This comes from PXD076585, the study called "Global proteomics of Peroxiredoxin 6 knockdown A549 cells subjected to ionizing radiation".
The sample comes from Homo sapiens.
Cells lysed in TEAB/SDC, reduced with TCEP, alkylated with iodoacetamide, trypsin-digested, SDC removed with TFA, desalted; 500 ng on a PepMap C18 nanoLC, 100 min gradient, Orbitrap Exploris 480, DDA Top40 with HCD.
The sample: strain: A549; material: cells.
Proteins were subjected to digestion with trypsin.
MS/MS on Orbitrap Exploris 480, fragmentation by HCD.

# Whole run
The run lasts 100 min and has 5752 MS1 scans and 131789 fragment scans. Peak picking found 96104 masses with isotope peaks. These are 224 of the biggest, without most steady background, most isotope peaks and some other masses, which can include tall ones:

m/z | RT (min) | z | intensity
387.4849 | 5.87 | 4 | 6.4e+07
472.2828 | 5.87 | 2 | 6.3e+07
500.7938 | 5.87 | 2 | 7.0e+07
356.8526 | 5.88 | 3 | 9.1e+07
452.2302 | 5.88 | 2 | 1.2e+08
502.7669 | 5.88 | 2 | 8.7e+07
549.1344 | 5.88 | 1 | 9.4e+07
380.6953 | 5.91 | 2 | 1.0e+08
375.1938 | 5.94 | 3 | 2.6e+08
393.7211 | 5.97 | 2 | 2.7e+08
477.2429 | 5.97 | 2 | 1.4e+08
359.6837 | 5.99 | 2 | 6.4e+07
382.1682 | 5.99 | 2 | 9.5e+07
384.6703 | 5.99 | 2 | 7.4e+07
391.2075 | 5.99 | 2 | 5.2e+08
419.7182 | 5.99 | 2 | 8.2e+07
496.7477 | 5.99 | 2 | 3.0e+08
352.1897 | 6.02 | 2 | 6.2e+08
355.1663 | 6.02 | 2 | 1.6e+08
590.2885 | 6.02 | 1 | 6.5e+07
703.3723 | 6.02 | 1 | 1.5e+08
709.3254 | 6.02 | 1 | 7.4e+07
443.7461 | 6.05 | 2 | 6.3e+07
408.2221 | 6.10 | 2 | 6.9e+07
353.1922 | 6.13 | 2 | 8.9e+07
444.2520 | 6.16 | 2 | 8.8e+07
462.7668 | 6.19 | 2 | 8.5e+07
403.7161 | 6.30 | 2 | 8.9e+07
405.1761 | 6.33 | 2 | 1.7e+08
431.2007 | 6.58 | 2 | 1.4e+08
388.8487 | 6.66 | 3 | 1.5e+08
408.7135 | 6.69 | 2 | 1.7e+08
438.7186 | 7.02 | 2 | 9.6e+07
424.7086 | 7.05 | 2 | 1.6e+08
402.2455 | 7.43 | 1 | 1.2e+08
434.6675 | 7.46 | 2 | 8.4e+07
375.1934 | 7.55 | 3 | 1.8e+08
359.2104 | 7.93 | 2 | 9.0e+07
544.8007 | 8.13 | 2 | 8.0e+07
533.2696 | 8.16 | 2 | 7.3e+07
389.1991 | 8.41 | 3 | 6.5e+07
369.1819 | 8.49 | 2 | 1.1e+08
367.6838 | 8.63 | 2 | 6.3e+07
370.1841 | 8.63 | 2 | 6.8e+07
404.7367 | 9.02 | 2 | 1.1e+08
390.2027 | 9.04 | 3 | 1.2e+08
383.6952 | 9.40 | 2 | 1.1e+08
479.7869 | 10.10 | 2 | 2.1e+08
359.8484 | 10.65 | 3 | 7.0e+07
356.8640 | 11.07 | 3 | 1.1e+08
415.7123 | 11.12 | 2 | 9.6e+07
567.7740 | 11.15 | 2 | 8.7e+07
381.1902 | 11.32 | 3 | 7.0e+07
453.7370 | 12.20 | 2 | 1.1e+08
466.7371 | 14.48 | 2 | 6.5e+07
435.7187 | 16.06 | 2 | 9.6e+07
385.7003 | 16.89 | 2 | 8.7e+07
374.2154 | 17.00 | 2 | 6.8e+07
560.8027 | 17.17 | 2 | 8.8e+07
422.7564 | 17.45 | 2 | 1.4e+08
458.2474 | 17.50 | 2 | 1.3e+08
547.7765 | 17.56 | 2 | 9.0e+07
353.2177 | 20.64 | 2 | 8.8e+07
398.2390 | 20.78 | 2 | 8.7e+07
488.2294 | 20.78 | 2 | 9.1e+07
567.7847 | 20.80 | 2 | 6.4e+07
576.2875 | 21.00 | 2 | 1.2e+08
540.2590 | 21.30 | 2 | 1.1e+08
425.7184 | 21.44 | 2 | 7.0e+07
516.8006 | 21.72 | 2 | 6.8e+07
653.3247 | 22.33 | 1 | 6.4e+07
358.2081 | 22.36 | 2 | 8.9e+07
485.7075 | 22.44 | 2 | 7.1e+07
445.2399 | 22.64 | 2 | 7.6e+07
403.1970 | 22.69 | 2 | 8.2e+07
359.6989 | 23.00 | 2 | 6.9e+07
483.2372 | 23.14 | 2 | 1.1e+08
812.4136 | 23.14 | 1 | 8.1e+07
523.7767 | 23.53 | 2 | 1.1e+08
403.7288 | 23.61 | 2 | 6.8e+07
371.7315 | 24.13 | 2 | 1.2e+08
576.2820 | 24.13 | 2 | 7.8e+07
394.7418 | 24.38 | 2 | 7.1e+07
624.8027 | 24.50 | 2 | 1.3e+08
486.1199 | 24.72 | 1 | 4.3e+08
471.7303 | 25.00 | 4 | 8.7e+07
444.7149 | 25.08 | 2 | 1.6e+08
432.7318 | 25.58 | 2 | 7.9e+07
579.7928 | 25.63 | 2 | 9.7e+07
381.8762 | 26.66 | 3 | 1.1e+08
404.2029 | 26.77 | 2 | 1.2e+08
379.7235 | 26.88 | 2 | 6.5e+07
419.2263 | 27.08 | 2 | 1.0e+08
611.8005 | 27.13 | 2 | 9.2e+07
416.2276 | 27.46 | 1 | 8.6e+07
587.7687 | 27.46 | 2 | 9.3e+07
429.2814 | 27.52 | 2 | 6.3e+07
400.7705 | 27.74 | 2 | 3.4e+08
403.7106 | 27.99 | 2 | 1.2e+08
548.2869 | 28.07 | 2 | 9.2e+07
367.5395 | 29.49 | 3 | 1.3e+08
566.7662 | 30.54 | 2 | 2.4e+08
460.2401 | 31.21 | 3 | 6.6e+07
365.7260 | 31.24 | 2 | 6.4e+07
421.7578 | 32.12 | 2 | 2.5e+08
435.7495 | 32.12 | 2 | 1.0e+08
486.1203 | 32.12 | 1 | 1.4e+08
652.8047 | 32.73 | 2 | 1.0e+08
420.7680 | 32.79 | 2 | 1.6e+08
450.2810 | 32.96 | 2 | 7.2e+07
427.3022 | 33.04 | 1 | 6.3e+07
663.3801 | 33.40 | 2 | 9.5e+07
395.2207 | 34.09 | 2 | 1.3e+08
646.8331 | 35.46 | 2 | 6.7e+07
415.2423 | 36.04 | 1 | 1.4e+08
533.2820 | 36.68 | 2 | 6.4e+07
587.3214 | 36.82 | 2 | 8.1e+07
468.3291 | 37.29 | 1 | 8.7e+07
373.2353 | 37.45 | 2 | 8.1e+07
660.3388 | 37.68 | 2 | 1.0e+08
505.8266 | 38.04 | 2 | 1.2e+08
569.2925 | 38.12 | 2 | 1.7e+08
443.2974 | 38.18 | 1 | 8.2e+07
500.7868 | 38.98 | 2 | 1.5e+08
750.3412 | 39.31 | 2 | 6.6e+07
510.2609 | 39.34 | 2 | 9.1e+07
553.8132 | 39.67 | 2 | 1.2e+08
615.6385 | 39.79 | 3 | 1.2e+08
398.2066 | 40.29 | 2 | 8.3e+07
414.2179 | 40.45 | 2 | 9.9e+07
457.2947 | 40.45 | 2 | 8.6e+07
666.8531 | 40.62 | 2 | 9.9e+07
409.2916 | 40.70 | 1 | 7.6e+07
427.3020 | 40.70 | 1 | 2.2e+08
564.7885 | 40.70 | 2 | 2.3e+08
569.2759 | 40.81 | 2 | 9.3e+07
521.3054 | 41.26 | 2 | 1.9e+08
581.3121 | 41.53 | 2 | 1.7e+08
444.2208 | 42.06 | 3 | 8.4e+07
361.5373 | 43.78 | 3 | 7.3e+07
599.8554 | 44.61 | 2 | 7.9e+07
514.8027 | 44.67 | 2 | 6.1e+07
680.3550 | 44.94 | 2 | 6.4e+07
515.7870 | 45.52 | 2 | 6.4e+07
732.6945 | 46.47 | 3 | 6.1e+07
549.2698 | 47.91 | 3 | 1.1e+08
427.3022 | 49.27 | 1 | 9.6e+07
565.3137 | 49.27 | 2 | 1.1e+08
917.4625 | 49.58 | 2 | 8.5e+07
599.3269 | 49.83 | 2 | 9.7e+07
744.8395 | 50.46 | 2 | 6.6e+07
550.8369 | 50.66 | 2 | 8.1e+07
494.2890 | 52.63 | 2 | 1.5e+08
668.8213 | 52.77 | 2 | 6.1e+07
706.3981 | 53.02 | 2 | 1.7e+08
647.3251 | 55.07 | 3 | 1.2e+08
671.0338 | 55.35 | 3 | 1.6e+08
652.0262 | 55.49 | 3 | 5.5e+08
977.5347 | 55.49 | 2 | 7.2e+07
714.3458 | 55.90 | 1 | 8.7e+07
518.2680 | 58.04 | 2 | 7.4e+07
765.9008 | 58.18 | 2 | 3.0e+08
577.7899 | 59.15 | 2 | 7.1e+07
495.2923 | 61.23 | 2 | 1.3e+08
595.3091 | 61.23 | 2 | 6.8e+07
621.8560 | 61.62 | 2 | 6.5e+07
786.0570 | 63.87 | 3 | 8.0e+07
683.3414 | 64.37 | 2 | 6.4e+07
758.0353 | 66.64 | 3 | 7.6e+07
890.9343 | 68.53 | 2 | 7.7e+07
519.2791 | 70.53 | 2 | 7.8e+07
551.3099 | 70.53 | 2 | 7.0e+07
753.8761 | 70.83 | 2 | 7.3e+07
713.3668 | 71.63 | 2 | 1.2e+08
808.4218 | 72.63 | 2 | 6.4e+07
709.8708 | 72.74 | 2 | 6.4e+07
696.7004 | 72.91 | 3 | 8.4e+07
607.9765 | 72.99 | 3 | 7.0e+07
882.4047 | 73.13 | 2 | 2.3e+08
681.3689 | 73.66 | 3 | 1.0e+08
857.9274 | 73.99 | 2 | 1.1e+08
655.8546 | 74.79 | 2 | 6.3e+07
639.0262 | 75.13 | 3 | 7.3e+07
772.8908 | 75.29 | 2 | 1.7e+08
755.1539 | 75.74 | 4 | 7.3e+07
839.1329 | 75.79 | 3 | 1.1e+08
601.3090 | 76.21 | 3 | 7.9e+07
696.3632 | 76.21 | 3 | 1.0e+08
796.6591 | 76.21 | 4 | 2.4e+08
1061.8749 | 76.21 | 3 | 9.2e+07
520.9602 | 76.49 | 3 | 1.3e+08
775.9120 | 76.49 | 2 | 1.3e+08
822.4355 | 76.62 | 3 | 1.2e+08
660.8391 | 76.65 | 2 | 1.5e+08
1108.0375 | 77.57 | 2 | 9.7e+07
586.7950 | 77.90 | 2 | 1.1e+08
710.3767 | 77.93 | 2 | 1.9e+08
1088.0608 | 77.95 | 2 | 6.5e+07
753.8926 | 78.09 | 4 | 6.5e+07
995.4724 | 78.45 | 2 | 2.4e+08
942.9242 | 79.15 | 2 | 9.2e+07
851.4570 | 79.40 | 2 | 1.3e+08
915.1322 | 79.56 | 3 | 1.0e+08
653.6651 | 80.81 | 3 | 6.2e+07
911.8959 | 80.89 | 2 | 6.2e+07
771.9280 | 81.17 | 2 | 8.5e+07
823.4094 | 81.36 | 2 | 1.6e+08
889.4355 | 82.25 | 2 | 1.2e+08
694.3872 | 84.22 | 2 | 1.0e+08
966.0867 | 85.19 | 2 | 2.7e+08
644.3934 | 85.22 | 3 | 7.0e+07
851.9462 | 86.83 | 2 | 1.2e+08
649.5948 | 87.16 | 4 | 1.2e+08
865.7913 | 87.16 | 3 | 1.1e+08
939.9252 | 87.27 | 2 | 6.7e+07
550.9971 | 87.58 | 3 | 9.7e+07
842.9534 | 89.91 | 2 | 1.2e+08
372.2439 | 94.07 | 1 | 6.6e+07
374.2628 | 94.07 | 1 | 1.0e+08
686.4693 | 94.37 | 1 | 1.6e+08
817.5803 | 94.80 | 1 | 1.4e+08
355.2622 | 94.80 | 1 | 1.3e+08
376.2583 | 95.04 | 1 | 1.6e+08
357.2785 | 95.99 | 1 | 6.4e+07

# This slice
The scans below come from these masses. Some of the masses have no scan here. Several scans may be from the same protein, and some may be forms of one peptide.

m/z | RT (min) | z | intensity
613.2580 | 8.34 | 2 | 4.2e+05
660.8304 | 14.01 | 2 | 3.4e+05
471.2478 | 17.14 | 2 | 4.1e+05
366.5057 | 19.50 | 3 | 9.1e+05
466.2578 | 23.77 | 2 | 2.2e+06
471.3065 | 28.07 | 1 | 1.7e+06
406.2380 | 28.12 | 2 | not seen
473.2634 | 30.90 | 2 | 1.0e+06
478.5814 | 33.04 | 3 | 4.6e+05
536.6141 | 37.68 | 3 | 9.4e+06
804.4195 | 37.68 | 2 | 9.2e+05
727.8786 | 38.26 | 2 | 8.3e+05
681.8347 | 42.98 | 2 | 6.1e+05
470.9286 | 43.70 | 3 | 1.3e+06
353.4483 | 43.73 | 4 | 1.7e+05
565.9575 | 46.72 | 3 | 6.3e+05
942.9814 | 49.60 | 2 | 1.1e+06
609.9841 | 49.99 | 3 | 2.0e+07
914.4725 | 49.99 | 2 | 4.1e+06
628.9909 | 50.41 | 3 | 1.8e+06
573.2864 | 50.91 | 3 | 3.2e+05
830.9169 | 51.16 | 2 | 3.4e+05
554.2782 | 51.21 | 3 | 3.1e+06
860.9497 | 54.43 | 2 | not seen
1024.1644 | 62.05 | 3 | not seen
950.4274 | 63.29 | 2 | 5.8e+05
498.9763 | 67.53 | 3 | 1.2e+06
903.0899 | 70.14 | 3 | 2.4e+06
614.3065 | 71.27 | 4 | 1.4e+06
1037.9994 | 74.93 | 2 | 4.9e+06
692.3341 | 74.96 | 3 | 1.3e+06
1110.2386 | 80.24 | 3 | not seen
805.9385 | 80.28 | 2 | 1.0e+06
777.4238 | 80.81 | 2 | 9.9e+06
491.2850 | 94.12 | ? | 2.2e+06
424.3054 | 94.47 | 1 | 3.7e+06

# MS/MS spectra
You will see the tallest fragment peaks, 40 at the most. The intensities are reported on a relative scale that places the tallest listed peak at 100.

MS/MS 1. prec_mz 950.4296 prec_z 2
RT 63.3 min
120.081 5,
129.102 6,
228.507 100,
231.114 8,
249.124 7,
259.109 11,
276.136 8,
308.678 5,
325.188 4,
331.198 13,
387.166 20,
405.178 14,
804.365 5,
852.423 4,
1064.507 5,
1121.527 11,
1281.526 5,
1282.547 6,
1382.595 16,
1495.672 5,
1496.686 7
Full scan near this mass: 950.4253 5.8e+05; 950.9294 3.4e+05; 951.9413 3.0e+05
Identified fragments: 331.20 (y3), 852.42 (y8), 1064.51 (y10), 1121.53 (y11), 1281.53 (y12), 1382.60 (y13), 1495.67 (y14), 405.18 (b3), 1282.55 (b11), 129.10 (y1-18), 259.11 (b2-18), 387.17 (b3-18), 249.12 (a2), 276.14 (FQ internal), 120.08 (Imm-F), 1496.69 (y14 M+1)
Leading candidate: EFQITC[Carbamidomethyl]GPDSFATDPSK (confidence 99%)
Source protein: Presequence protease, mitochondrial (PITRM1, Q5JRX3)

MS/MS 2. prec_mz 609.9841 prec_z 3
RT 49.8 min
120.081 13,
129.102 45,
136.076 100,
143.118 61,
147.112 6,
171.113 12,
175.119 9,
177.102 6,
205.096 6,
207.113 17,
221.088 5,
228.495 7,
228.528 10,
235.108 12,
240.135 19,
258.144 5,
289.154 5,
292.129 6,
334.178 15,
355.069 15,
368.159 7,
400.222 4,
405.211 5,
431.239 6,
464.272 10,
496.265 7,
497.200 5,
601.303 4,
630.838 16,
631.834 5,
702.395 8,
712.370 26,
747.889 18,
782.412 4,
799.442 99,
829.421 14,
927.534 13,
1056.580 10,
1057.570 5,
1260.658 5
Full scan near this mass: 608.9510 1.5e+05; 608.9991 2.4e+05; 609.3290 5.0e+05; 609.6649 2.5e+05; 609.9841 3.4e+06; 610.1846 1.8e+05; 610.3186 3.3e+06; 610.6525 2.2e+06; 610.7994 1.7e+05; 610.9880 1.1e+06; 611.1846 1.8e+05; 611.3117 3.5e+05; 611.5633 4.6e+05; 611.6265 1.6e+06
Identified fragments: 175.12 (y1), 431.24 (y3), 702.40 (y6), 799.44 (y7), 400.22 (y7^2), 927.53 (y8), 464.27 (y8^2), 1056.58 (y9), 1260.66 (y11), 630.84 (y11^2), 712.37 (y12^2), 747.89 (y13^2), 829.42 (y14^2), 171.11 (b2), 334.18 (b3), 405.21 (b4), 782.41 (y7-17), 143.12 (a2), 177.10 (GF-28 internal), 205.10 (GF internal), 207.11 (YA-28 internal), 235.11 (YA internal), 240.14 (EK-18 internal), 258.14 (EK internal), 292.13 (AYG internal), 368.16 (YGF internal), 497.20 (YGFE internal), 120.08 (Imm-F), 136.08 (Imm-Y)
Leading candidate: GIYAYGFEKPSAIQQR (confidence 99%)
Source protein: Eukaryotic initiation factor 4A-I (EIF4A1, P60842) (or a close relative)

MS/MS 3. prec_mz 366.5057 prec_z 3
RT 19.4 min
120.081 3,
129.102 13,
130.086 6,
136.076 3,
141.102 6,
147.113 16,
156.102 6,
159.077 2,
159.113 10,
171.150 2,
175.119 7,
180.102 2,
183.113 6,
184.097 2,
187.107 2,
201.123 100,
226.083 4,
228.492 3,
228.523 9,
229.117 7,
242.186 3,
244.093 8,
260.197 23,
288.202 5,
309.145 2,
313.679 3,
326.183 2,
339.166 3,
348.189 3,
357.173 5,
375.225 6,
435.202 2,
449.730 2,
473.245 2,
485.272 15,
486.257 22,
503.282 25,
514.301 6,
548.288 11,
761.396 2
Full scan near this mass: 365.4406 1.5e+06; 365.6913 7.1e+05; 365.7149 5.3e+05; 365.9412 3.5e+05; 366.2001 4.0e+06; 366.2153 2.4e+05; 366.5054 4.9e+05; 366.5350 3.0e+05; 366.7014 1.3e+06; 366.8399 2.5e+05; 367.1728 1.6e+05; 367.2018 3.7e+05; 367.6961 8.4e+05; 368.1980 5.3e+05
Identified fragments: 175.12 (y1), 288.20 (y2), 514.30 (y4), 326.18 (y5^2)
Leading candidate: MDAEHPELR (confidence 90%)
Source protein: Secernin-1 (SCRN1, Q12765)

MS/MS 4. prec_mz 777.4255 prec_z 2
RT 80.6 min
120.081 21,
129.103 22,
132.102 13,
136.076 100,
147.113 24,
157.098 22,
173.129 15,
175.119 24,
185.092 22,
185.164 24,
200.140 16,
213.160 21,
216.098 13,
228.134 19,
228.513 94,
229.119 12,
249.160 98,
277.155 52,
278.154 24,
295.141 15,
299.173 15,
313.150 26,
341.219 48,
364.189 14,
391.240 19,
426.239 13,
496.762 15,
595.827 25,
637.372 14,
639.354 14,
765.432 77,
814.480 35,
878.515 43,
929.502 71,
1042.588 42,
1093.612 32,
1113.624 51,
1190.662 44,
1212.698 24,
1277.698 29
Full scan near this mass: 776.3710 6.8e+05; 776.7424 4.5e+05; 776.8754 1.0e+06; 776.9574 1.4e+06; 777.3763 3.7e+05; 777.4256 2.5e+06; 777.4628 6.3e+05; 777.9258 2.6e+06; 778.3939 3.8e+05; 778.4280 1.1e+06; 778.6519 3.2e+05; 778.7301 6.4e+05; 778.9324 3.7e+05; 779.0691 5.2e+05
Identified fragments: 147.11 (y1), 278.15 (y2), 391.24 (y3), 637.37 (y5), 765.43 (y7), 878.52 (y8), 1093.61 (y10), 1190.66 (y11), 595.83 (y11^2), 1277.70 (y12), 639.35 (y12^2), 277.16 (b2), 364.19 (b3), 129.10 (y1-18), 249.16 (a2), 157.10 (SP-28 internal), 185.09 (SP internal), 185.16 (VL-28 internal), 213.16 (VL internal), 216.10 (SQ internal), 295.14 (PSQ-18 internal), 299.17 (QIG internal), 313.15 (PSQ internal), 426.24 (PSQI internal), 120.08 (Imm-F), 136.08 (Imm-Y)
Leading candidate: LYSPSQIGAFVLMK (confidence 99%)
Source protein: Stress-70 protein, mitochondrial (HSPA9, P38646)

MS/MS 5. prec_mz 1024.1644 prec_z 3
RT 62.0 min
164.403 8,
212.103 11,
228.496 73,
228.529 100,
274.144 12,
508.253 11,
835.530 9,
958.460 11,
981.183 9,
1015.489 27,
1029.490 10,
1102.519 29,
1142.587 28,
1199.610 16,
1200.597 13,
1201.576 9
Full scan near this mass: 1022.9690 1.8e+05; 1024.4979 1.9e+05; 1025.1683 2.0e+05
Identified fragments: 1015.49 (y9), 508.25 (y9^2), 1102.52 (y10), 1201.58 (y11), 958.46 (b9), 1029.49 (b10), 1142.59 (b11), 1199.61 (b12)
Leading candidate: RTLNAEGTDALGPNVDGTSVSPGDTEPMIR (confidence 60%)
Source protein: Cytospin-B (SPECC1, Q5M775), if the peptide is right

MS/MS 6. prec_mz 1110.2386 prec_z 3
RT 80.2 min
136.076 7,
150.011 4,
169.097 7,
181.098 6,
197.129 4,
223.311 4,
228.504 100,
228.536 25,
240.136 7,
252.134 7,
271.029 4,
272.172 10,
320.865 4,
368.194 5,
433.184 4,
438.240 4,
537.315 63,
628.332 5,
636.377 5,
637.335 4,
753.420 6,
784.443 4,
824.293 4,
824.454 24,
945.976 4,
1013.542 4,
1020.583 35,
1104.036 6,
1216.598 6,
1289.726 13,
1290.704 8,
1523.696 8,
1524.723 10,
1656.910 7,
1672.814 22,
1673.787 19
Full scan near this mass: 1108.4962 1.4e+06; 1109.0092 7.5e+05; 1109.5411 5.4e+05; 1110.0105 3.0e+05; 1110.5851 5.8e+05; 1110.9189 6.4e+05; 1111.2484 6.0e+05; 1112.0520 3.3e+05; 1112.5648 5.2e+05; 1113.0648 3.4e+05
Identified fragments: 272.17 (y2), 537.32 (y5), 636.38 (y6), 1216.60 (y11), 1672.81 (y15), 753.42 (b8), 824.45 (b9), 1020.58 (b11), 1289.73 (b14), 1656.91 (b19), 169.10 (b3-17^2), 784.44 (b18-18^2), 197.13 (PV internal), 240.14 (PAA internal), 368.19 (PAAGA internal)
Leading candidate: K[Carbamidomethyl]PAAGLSAAPVPTAPAAGAPLMDFGNDFVPPAPR (confidence 25%); [Carbamidomethyl]-KPAAGLSAAPVPTAPAAGAPLMDFGNDFVPPAPR (confidence 10%)
The peaks do not settle the modification site.
Source protein: Reticulon-4 (RTN4, Q9NQC3), if the peptide is right

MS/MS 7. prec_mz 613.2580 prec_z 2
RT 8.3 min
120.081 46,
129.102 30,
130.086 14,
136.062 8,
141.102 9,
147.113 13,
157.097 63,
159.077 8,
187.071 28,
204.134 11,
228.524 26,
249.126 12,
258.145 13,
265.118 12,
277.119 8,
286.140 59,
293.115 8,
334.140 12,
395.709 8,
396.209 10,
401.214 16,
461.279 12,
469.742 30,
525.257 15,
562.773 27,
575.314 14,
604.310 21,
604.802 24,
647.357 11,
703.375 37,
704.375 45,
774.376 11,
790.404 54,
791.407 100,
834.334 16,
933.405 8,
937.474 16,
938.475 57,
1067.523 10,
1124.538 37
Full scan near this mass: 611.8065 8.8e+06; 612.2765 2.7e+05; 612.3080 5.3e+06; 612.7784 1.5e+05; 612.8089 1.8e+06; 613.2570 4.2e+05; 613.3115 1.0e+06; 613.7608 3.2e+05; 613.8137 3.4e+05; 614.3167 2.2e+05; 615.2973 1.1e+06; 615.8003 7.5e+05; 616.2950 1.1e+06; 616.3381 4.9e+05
Identified fragments: 834.33 (y6), 933.41 (y7), 293.12 (b2), 265.12 (a2)
Leading candidate: EYVTC[Carbamidomethyl]HTC[Carbamidomethyl]R (confidence 90%)
Source protein: Eukaryotic translation initiation factor 2 subunit 2 (EIF2S2, P20042)

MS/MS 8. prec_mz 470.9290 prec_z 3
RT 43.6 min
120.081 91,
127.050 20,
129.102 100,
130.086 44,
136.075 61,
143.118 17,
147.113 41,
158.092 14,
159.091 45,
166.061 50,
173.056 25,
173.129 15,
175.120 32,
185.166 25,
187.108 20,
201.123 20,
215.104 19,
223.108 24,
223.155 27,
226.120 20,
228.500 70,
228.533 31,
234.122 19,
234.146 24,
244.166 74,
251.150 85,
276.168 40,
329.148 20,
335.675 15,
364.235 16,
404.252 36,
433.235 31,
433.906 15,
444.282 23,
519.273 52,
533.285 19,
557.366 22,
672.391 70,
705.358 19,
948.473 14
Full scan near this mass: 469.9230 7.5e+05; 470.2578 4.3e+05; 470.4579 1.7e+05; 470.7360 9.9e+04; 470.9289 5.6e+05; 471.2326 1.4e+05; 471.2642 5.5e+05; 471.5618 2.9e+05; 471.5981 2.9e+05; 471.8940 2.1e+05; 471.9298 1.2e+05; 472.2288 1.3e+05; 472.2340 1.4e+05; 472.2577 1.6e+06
Identified fragments: 147.11 (y1), 234.15 (y2), 404.25 (y4), 519.27 (y5), 705.36 (y6), 948.47 (y8), 433.24 (y11^3), 251.15 (b2), 364.24 (b3), 129.10 (y1-18), 130.09 (y1-17), 223.16 (a2), 159.09 (Imm-W)
Leading candidate: IHLVDKWN[Deamidated]GLSK (confidence 99%)
Source protein: Scavenger receptor class B member 1 (SCARB1, Q8WTV0)

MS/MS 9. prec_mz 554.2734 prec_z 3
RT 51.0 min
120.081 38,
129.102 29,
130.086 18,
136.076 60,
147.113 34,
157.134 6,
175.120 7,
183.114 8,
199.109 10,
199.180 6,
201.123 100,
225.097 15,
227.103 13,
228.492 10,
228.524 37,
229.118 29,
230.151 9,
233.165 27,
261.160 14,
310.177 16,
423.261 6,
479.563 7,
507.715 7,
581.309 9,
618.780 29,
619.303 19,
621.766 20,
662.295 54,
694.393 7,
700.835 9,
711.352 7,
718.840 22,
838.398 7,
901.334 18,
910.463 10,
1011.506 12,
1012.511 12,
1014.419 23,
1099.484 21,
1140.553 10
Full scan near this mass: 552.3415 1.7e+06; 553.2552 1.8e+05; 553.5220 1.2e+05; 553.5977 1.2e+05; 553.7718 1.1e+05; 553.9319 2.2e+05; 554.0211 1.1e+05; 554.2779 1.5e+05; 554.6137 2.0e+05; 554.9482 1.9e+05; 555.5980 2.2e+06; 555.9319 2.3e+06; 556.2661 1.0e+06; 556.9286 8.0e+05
Identified fragments: 147.11 (y1), 581.31 (y4), 694.39 (y5), 910.46 (y7), 1011.51 (y8), 1140.55 (y9), 619.30 (y10^2), 700.84 (y11^2), 261.16 (b2), 129.10 (y1-18), 130.09 (y1-17), 233.17 (a2), 120.08 (Imm-F), 136.08 (Imm-Y), 1012.51 (y8 M+1)
Leading candidate: IFYPETTDIYDRK (confidence 90%)
Source protein: Ras GTPase-activating-like protein IQGAP1 (IQGAP1, P46940)

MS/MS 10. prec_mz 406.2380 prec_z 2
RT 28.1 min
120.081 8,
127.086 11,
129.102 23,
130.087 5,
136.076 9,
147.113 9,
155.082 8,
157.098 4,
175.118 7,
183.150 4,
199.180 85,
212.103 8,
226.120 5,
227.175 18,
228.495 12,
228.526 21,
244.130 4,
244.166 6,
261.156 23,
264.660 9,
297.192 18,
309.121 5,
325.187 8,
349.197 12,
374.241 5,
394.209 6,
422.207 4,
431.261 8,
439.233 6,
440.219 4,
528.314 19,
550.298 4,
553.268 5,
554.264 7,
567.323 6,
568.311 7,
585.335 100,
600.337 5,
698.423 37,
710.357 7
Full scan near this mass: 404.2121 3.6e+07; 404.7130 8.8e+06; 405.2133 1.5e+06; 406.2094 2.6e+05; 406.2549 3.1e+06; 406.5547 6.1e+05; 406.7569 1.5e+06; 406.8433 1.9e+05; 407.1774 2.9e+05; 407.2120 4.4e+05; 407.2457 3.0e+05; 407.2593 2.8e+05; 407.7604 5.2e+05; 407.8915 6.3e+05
Identified fragments: 147.11 (y1), 244.17 (y2), 155.08 (b2), 212.10 (b3), 440.22 (b5), 568.31 (b6), 129.10 (y1-18), 130.09 (y1-17), 309.12 (b4-18), 422.21 (b5-18), 550.30 (b6-18), 127.09 (a2)
Leading candidate: GPGDLKPK (confidence 90%)
Source protein: Protein Daple (CCDC88C, Q9P219)

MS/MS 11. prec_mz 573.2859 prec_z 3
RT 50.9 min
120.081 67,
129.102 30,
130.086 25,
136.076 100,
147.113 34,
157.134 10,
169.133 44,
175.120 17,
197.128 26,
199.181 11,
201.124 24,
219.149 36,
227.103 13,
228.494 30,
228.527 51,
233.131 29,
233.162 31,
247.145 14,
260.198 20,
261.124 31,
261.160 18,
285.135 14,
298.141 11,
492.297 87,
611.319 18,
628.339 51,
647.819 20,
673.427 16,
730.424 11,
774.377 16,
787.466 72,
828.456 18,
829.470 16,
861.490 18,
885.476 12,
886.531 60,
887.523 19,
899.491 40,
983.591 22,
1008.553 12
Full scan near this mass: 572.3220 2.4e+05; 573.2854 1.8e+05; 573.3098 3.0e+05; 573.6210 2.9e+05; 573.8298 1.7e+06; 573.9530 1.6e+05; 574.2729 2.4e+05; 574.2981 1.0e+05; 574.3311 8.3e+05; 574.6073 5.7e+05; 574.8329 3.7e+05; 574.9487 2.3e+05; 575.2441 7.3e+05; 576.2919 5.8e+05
Identified fragments: 147.11 (y1), 647.82 (y10^2), 261.16 (b2), 129.10 (y1-18), 130.09 (y1-17), 233.16 (a2), 120.08 (Imm-F), 136.08 (Imm-Y)
Leading candidate: IFYPETTD[Carbamidomethyl]IYDRK (confidence 15%); IFYPETTDIYD[Carbamidomethyl]RK (confidence 10%); IFYPE[Carbamidomethyl]TTDIYDRK (confidence 10%)
The peaks do not settle the modification site.
Source protein: Ras GTPase-activating-like protein IQGAP1 (IQGAP1, P46940), if the peptide is right

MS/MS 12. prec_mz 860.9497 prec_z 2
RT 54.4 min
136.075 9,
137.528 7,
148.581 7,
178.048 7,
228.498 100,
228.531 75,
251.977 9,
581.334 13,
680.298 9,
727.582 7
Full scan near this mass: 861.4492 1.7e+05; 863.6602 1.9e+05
Identified fragments: 680.30 (y6), 136.08 (Imm-Y)
Leading candidate: ENLPVVILYAEM[Oxidation]GTR (confidence 60%)
Source protein: UDP-glucose:glycoprotein glucosyltransferase 2 (UGGT2, Q9NYU1), if the peptide is right

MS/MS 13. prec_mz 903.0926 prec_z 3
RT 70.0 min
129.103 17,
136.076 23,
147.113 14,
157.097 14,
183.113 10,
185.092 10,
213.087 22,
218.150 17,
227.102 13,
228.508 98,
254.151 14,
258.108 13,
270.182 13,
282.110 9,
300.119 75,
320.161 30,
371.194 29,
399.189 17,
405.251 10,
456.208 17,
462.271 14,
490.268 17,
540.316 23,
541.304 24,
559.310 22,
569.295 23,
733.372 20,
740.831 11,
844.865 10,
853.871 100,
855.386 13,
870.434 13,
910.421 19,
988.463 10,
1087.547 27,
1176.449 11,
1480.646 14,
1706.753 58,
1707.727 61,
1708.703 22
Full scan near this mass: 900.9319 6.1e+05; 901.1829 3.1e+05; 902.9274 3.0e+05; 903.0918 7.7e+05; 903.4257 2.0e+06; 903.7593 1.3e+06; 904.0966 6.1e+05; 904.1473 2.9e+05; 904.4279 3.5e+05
Identified fragments: 147.11 (y1), 218.15 (y2), 733.37 (y7), 870.43 (y8), 1480.65 (y13), 740.83 (y13^2), 1706.75 (y15), 853.87 (y15^2), 910.42 (y16^2), 988.46 (y18^2), 185.09 (b2), 300.12 (b3), 399.19 (b4), 456.21 (b5), 569.30 (b6), 129.10 (y1-18), 844.87 (y15-18^2), 282.11 (b3-18), 157.10 (a2), 371.19 (a4), 213.09 (PD internal), 227.10 (PE internal), 270.18 (VGL internal), 320.16 (YGV internal), 136.08 (Imm-Y)
Leading candidate: SPDVGLYGVIPEC[Carbamidomethyl]GETYHSDLAEAK (confidence 99%)
Source protein: Ras GTPase-activating-like protein IQGAP1 (IQGAP1, P46940)

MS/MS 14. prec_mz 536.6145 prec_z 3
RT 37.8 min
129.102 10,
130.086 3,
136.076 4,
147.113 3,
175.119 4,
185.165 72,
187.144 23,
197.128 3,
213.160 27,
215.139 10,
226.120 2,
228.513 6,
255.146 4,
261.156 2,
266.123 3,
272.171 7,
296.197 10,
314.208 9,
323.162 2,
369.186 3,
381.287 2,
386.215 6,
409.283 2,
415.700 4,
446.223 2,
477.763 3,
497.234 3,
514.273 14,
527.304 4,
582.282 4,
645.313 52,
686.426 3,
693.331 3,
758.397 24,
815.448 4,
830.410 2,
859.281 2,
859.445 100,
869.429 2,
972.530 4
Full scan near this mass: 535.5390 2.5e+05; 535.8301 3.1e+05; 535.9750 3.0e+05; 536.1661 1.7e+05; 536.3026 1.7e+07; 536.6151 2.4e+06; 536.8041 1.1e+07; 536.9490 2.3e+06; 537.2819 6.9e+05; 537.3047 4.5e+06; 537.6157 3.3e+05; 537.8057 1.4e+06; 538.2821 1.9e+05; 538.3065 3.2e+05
Identified fragments: 147.11 (y1), 261.16 (y2), 266.12 (b2), 693.33 (b6), 415.70 (b7^2), 497.23 (b8^2), 582.28 (b10^2), 129.10 (y1-18), 130.09 (y1-17), 136.08 (Imm-Y)
Leading candidate: HQAQIDHYLGLANK (confidence 90%)
Source protein: Reticulon-4 (RTN4, Q9NQC3)

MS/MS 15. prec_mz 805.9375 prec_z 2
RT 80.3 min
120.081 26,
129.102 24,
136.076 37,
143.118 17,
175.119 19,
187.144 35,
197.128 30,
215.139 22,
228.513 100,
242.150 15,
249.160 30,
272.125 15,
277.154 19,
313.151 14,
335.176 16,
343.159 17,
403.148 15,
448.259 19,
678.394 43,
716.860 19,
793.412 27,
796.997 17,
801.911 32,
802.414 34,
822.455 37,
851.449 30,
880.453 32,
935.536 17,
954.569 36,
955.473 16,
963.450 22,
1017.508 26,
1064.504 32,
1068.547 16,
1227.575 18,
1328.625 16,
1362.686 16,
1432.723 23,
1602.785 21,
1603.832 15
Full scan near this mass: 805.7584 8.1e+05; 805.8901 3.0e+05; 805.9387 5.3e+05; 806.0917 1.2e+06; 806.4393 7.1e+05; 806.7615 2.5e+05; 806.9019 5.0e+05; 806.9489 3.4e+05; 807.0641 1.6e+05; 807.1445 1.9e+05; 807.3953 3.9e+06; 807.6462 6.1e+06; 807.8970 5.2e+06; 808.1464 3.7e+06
Identified fragments: 335.18 (y2), 448.26 (y3), 822.46 (y7), 935.54 (y8), 277.15 (b2), 129.10 (y1-18), 249.16 (a2), 120.08 (Imm-F), 136.08 (Imm-Y)
Leading candidate: LYSPSQIGAFVLM[Carbamidomethyl]K (confidence 40%)
Source protein: Stress-70 protein, mitochondrial (HSPA9, P38646), if the peptide is right

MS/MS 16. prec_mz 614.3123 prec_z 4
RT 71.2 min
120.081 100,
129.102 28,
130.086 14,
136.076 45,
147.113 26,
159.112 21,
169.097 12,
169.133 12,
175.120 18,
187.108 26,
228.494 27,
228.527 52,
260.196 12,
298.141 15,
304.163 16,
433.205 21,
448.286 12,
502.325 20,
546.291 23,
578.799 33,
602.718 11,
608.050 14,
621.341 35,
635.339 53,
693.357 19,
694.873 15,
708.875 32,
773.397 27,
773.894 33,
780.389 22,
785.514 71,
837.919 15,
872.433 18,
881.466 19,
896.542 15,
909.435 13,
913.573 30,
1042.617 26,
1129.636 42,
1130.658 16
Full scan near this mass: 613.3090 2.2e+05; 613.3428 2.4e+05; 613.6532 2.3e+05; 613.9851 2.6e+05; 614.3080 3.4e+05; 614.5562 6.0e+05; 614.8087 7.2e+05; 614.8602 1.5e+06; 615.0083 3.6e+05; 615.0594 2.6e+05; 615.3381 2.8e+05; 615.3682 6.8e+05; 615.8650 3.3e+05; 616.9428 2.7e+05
Identified fragments: 175.12 (y1), 304.16 (y2), 433.21 (y3), 546.29 (y4), 693.36 (y5), 780.39 (y6), 909.44 (y7), 578.80 (b10^2), 635.34 (b11^2), 708.88 (b12^2), 773.40 (b13^2), 837.92 (b14^2), 872.43 (b15-18^2), 120.08 (Imm-F), 773.89 (b13^2 M+1)
Leading candidate: RQLPFRGDEGIFEESFIEER (confidence 90%)
Source protein: Sorting nexin-12 (SNX12, Q9UMY4)

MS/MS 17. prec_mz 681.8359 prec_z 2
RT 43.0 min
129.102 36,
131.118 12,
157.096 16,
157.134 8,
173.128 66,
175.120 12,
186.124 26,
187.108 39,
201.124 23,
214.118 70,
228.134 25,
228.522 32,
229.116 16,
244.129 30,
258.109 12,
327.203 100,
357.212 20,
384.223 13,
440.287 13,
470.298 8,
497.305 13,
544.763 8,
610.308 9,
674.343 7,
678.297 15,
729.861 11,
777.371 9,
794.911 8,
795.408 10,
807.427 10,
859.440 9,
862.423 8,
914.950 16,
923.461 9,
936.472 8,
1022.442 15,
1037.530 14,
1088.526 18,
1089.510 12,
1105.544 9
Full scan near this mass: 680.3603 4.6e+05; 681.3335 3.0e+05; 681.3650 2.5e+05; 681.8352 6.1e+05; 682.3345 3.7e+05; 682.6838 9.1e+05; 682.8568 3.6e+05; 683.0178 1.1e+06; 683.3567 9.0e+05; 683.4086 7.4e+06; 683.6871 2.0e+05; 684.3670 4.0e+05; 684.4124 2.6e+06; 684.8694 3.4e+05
Identified fragments: 678.30 (y5), 777.37 (y6), 1022.44 (y8), 157.10 (b2), 228.13 (b3), 244.13 (y2-18), 129.10 (a2)
Leading candidate: GVAINMVTE[Carbamidomethyl]EDK (confidence 15%); GVAINMVTEE[Carbamidomethyl]DK (confidence 15%); GVAINMVTEED[Carbamidomethyl]K (confidence 5%)
The peaks do not settle the modification site.
Source protein: Eukaryotic initiation factor 4A-I (EIF4A1, P60842), if the peptide is right

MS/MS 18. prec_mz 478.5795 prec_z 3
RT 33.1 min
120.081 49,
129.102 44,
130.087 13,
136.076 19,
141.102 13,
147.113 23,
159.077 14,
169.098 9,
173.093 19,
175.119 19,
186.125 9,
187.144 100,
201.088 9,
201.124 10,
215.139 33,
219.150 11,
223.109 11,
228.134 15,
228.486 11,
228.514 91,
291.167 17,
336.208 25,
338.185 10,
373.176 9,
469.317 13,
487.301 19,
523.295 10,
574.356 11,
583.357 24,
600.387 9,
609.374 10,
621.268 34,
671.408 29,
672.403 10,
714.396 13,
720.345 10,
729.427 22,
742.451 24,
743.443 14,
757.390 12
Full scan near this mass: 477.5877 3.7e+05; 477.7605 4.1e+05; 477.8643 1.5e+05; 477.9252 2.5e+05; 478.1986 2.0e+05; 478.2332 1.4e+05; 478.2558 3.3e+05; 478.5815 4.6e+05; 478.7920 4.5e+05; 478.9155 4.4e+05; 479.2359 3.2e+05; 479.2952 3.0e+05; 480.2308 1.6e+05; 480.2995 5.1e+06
Identified fragments: 147.11 (y1), 621.27 (y5), 720.35 (y6), 186.13 (b2), 469.32 (b5), 583.36 (b6), 714.40 (b7), 129.10 (y1-18), 130.09 (y1-17), 373.18 (y3-18), 169.10 (b2-17)
Leading candidate: KGVAINMVTEEDK (confidence 99%)
Source protein: Eukaryotic initiation factor 4A-I (EIF4A1, P60842)

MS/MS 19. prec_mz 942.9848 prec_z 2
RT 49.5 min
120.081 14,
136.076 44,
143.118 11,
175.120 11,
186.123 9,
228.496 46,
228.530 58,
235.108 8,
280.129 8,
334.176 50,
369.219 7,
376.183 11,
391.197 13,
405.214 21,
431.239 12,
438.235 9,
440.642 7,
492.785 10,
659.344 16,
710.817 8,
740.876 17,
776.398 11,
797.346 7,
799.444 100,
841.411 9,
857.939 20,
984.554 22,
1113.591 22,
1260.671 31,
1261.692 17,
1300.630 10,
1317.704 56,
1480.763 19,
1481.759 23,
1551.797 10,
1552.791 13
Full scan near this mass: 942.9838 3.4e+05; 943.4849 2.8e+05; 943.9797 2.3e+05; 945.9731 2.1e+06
Relative to scan 2, this peptide measures about 57.02 Da heavier. The peaks in common include scan 2's b3, b4, y1, y3 and y7. Shifted by that mass, divided by the ion's charge: scan 2's y8 to 984.55, y8^2 to 492.79, y9 to 1113.59, y11 to 1317.70, y11^2 to 659.34.
Identified fragments: 175.12 (y1), 431.24 (y3), 799.44 (y7), 984.55 (y8), 492.79 (y8^2), 1113.59 (y9), 1260.67 (y10), 1317.70 (y11), 659.34 (y11^2), 1480.76 (y12), 740.88 (y12^2), 1551.80 (y13), 776.40 (y13^2), 857.94 (y14^2), 334.18 (b3), 405.21 (b4), 143.12 (a2), 235.11 (YA internal), 120.08 (Imm-F), 136.08 (Imm-Y), 1481.76 (y12 M+1), 1552.79 (y13 M+1)
Leading candidate: GIYAYGFEK[Carbamidomethyl]PSAIQQR (confidence 75%)
Source protein: Eukaryotic initiation factor 4A-I (EIF4A1, P60842) (or a close relative), if the peptide is right

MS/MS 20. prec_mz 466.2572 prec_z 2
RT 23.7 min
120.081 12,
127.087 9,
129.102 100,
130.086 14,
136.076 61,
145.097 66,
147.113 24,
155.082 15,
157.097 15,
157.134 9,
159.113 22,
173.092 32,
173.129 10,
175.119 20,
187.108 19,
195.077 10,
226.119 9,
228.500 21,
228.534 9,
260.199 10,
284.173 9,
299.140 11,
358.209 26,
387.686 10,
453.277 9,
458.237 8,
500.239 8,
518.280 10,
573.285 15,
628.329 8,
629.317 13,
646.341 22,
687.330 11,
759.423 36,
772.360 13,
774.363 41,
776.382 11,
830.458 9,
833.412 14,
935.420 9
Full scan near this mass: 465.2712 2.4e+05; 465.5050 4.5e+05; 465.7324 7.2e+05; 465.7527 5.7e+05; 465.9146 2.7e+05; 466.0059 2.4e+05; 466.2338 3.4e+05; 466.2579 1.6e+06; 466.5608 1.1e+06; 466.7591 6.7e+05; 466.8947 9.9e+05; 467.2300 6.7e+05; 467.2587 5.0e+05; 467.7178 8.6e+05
Identified fragments: 147.11 (y1), 260.20 (y2), 518.28 (y4), 646.34 (y5), 759.42 (y6), 830.46 (y7), 173.09 (b2), 129.10 (y1-18), 130.09 (y1-17), 628.33 (y5-18), 629.32 (y5-17), 155.08 (b2-18), 145.10 (a2)
Leading candidate: TALQEEIK (confidence 99%)
Source protein: Ras GTPase-activating-like protein IQGAP1 (IQGAP1, P46940) (or a close relative)

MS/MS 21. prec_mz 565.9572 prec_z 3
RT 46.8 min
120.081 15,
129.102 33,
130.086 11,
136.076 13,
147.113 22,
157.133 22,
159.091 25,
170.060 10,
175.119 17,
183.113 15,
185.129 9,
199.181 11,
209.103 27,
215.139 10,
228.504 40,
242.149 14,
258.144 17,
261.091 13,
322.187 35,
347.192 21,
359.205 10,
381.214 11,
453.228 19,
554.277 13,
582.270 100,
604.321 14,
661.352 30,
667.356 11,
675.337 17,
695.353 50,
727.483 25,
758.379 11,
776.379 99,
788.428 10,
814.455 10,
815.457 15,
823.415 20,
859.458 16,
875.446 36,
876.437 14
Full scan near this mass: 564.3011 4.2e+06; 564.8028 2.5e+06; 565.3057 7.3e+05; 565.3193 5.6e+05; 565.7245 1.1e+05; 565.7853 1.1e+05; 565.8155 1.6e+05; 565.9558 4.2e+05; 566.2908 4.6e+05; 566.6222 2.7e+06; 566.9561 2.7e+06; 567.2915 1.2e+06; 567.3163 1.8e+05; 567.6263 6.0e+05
Identified fragments: 175.12 (y1), 675.34 (y6), 788.43 (y7), 859.46 (y8), 185.13 (b2), 695.35 (b13-17^2), 157.13 (a2)
Leading candidate: LAQQVC[Carbamidomethyl]HAIANISDR (confidence 90%)
Source protein: Condensin complex subunit 1 (NCAPD2, Q15021)

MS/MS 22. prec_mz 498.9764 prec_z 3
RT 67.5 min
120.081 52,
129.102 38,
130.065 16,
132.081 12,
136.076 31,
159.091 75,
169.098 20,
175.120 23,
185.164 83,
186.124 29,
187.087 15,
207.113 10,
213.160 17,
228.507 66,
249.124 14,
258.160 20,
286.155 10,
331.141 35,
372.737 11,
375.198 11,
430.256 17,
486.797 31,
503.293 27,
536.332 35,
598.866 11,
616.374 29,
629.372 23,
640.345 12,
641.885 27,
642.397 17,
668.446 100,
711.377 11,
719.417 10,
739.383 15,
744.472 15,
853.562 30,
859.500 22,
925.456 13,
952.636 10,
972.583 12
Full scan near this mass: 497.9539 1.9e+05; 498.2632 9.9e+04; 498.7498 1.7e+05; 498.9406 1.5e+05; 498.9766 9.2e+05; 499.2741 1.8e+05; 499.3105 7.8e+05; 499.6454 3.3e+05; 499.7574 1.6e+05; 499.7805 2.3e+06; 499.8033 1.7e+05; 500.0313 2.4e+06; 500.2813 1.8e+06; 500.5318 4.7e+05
Identified fragments: 175.12 (y1), 668.45 (y6), 853.56 (y7), 952.64 (y8), 641.89 (y11^2), 213.16 (b2), 185.16 (a2), 331.14 (SGW internal), 159.09 (Imm-W)
Leading candidate: LVSGWVK[Carbamidomethyl]PIIIGR (confidence 40%)
Source protein: Isocitrate dehydrogenase [NADP] cytoplasmic (IDH1, O75874), if the peptide is right

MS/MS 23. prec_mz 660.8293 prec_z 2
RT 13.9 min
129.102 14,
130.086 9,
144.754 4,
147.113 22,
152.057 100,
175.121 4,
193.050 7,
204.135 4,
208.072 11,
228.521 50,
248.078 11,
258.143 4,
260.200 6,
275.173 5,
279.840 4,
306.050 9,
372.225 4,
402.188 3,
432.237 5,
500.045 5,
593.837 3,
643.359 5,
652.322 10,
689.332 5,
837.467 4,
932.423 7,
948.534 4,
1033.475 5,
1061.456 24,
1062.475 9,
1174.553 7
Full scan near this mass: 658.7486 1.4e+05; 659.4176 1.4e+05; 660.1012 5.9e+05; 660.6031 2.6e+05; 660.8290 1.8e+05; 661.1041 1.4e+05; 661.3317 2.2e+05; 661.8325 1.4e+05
Identified fragments: 147.11 (y1), 260.20 (y2), 432.24 (b3), 689.33 (b5), 402.19 (b6^2), 932.42 (b7), 1061.46 (b8), 1174.55 (b9), 129.10 (y1-18), 130.09 (y1-17), 1033.48 (a8), 652.32 (prec-17^2)
Leading candidate: RFQQENEELK (confidence 99%)
Source protein: Microtubule-associated tumor suppressor 1 (MTUS1, Q9ULD2)

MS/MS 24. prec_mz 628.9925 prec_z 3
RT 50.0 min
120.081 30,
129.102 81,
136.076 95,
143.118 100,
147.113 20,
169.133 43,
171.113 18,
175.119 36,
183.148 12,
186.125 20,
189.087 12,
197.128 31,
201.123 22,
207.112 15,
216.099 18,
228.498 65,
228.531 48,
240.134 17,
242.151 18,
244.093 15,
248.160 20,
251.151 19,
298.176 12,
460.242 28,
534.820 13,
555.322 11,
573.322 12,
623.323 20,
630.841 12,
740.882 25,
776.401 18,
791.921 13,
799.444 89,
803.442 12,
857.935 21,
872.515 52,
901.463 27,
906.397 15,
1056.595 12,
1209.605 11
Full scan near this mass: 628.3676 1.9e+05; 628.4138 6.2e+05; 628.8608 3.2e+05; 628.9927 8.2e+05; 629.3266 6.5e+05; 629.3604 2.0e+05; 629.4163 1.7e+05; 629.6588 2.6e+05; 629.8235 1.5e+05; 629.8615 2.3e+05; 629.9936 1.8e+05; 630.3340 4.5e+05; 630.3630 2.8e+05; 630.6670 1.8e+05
Identified fragments: 175.12 (y1), 799.44 (y7), 630.84 (y10^2), 740.88 (y12^2), 776.40 (y13^2), 857.94 (y14^2), 171.11 (b2), 143.12 (a2), 623.32 (prec-17^3), 242.15 (IQ internal), 120.08 (Imm-F), 136.08 (Imm-Y)
Leading candidate: GIYAYGFEK[Carbamidomethyl]PSAIQQR (confidence 25%); GIYAYGFE[Carbamidomethyl]KPSAIQQR (confidence 10%)
The peaks do not settle the modification site.
Source protein: Eukaryotic initiation factor 4A-I (EIF4A1, P60842) (or a close relative), if the peptide is right

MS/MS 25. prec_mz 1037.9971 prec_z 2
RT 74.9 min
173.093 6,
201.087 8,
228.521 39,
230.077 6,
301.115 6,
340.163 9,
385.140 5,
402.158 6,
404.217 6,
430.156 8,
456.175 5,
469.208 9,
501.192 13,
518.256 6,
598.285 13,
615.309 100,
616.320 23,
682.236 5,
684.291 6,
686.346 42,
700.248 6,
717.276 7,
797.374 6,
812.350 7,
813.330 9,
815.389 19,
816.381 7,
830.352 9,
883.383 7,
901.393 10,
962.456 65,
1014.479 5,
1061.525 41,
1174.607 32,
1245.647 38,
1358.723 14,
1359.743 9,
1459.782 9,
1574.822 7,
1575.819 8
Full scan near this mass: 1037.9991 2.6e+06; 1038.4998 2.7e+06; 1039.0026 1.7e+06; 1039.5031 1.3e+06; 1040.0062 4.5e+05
Identified fragments: 404.22 (y3), 518.26 (y4), 615.31 (y5), 686.35 (y6), 815.39 (y7), 962.46 (y8), 1061.53 (y9), 1174.61 (y10), 1245.65 (y11), 1358.72 (y12), 1459.78 (y13), 1574.82 (y14), 201.09 (b2), 430.16 (b4), 501.19 (b5), 717.28 (b7), 830.35 (b8), 901.39 (b9), 1014.48 (b10), 598.29 (y5-17), 797.37 (y7-18), 700.25 (b7-17), 812.35 (b8-18), 813.33 (b8-17), 883.38 (b9-18), 173.09 (a2), 230.08 (DN internal), 301.12 (DNA internal), 340.16 (PNQ internal), 469.21 (PNQE internal), 1575.82 (y14 M+1)
Leading candidate: AEDNADTLALVFEAPNQEK (confidence 99%)
Source protein: Proliferating cell nuclear antigen (PCNA, P12004)

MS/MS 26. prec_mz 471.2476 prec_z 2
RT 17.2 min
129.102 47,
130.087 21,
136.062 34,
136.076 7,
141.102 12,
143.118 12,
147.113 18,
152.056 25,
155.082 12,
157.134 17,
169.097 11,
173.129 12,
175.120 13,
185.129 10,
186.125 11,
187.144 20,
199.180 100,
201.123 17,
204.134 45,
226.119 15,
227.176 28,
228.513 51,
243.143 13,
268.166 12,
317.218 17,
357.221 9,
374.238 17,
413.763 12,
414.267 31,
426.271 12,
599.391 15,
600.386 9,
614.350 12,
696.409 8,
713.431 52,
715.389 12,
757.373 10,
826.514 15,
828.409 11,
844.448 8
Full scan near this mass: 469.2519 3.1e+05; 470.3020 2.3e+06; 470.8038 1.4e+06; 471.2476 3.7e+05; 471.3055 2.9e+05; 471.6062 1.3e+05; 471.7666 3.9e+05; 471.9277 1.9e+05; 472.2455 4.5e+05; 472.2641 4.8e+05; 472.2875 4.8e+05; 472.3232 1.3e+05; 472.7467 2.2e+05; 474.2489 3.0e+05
Identified fragments: 147.11 (y1), 757.37 (y6), 828.41 (y7), 185.13 (b2), 129.10 (y1-18), 130.09 (y1-17), 157.13 (a2)
Leading candidate: IADM[Carbamidomethyl]GHLK (confidence 25%); IAD[Carbamidomethyl]MGHLK (confidence 5%); IADMGH[Carbamidomethyl]LK (confidence 5%)
The peaks do not settle the modification site.
Source protein: Proliferating cell nuclear antigen (PCNA, P12004), if the peptide is right

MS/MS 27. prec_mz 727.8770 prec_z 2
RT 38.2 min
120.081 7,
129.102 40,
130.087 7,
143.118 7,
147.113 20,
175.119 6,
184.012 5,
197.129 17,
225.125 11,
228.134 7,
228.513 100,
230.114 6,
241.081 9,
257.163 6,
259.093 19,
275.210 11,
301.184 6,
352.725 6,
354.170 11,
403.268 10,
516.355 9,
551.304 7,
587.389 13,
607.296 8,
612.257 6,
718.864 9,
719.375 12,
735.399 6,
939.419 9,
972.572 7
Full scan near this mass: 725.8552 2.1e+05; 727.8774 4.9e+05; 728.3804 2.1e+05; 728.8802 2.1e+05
Identified fragments: 147.11 (y1), 275.21 (y2), 403.27 (y3), 516.36 (y4), 587.39 (y5), 551.30 (y9^2), 225.13 (b2), 354.17 (b3), 612.26 (b5), 939.42 (b8), 129.10 (y1-18), 130.09 (y1-17), 197.13 (a2), 719.38 (prec-17^2), 257.16 (QK internal), 259.09 (EE internal)
Leading candidate: [Gln->pyro-Glu]-QLEEEQQALQKK (confidence 99%)
Source protein: Isoform 2 of Tropomyosin beta chain (TPM2, P07951-2) (or a close relative)

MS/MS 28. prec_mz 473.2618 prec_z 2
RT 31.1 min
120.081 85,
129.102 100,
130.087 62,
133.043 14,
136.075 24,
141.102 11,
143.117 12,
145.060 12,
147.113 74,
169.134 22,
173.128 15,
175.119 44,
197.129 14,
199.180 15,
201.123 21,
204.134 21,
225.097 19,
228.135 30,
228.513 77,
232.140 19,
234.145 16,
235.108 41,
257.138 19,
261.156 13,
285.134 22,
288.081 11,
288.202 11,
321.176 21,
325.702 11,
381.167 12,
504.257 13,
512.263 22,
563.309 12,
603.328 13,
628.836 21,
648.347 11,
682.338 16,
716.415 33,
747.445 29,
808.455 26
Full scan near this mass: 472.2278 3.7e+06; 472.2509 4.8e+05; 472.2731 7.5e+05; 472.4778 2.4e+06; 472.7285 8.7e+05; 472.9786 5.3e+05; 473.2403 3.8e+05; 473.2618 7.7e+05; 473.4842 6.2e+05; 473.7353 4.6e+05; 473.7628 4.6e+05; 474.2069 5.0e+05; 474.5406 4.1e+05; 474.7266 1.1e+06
Identified fragments: 147.11 (y1), 234.15 (y2), 321.18 (y3), 808.46 (y7), 285.13 (b2), 512.26 (b4), 129.10 (y1-18), 130.09 (y1-17), 381.17 (b3-18), 257.14 (a2), 120.08 (Imm-F)
Leading candidate: HFNLLSSK (confidence 99%)
Source protein: Protein HTATIP2 (HTATIP2, Q9BUP3)

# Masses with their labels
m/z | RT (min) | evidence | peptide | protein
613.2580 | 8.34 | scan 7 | EYVTC[Carbamidomethyl]HTC[Carbamidomethyl]R | EIF2S2
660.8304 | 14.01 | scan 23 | RFQQENEELK | MTUS1
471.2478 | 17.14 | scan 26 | IADM[Carbamidomethyl]GHLK (only a guess) | PCNA, if the peptide is right
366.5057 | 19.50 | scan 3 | MDAEHPELR | SCRN1
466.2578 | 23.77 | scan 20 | TALQEEIK | IQGAP1 (or a close relative)
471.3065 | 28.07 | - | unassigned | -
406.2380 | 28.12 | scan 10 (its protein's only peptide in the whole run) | GPGDLKPK | CCDC88C (rests on one peptide)
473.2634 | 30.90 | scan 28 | HFNLLSSK | HTATIP2
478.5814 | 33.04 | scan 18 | KGVAINMVTEEDK | EIF4A1
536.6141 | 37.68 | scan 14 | HQAQIDHYLGLANK | RTN4
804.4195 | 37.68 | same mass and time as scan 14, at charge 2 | HQAQIDHYLGLANK | RTN4
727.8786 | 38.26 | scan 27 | [Gln->pyro-Glu]-QLEEEQQALQKK | TPM2 (or a close relative)
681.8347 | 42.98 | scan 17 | GVAINMVTE[Carbamidomethyl]EDK (only a guess) | EIF4A1, if the peptide is right
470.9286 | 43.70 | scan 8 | IHLVDKWN[Deamidated]GLSK | SCARB1
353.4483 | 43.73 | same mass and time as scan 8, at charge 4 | IHLVDKWN[Deamidated]GLSK | SCARB1
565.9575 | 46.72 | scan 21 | LAQQVC[Carbamidomethyl]HAIANISDR | NCAPD2
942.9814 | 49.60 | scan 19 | GIYAYGFEK[Carbamidomethyl]PSAIQQR (uncertain) | EIF4A1 (or a close relative), if the peptide is right
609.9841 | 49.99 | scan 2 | GIYAYGFEKPSAIQQR | EIF4A1 (or a close relative)
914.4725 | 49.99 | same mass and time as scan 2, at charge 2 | GIYAYGFEKPSAIQQR | EIF4A1 (or a close relative)
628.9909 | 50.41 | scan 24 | GIYAYGFEK[Carbamidomethyl]PSAIQQR (only a guess) | EIF4A1 (or a close relative), if the peptide is right
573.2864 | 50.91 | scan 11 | IFYPETTD[Carbamidomethyl]IYDRK (only a guess) | IQGAP1, if the peptide is right
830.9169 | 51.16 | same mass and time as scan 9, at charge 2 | IFYPETTDIYDRK | IQGAP1
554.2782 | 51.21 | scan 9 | IFYPETTDIYDRK | IQGAP1
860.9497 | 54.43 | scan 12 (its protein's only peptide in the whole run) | ENLPVVILYAEM[Oxidation]GTR (uncertain) | UGGT2, if the peptide is right (rests on one peptide)
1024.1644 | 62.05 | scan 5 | RTLNAEGTDALGPNVDGTSVSPGDTEPMIR (uncertain) | SPECC1, if the peptide is right
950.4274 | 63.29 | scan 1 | EFQITC[Carbamidomethyl]GPDSFATDPSK | PITRM1
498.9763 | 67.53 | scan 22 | LVSGWVK[Carbamidomethyl]PIIIGR (only a guess) | IDH1, if the peptide is right
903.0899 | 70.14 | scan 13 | SPDVGLYGVIPEC[Carbamidomethyl]GETYHSDLAEAK | IQGAP1
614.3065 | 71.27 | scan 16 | RQLPFRGDEGIFEESFIEER | SNX12
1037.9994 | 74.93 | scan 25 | AEDNADTLALVFEAPNQEK | PCNA
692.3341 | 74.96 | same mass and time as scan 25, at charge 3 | AEDNADTLALVFEAPNQEK | PCNA
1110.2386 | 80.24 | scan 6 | K[Carbamidomethyl]PAAGLSAAPVPTAPAAGAPLMDFGNDFVPPAPR (only a guess) | RTN4, if the peptide is right
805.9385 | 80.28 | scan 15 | LYSPSQIGAFVLM[Carbamidomethyl]K (only a guess) | HSPA9, if the peptide is right
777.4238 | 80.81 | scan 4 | LYSPSQIGAFVLMK | HSPA9
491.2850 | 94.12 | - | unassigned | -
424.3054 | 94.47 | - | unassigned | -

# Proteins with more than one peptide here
- Scans 2 and 18: 2 peptides of Eukaryotic initiation factor 4A-I (EIF4A1, P60842). These scans cover residues 46-61 and 369-381 of its 406 residues. 1 of the peptides could also come from a close relative. Scans 17, 19 and 24 may belong here too.
- Scans 9, 13 and 20: 3 peptides of Ras GTPase-activating-like protein IQGAP1 (IQGAP1, P46940). These scans cover residues 131-143, 648-672 and 1028-1035 of its 1657 residues. 1 of the peptides could also come from a close relative. Scan 11 may belong here too.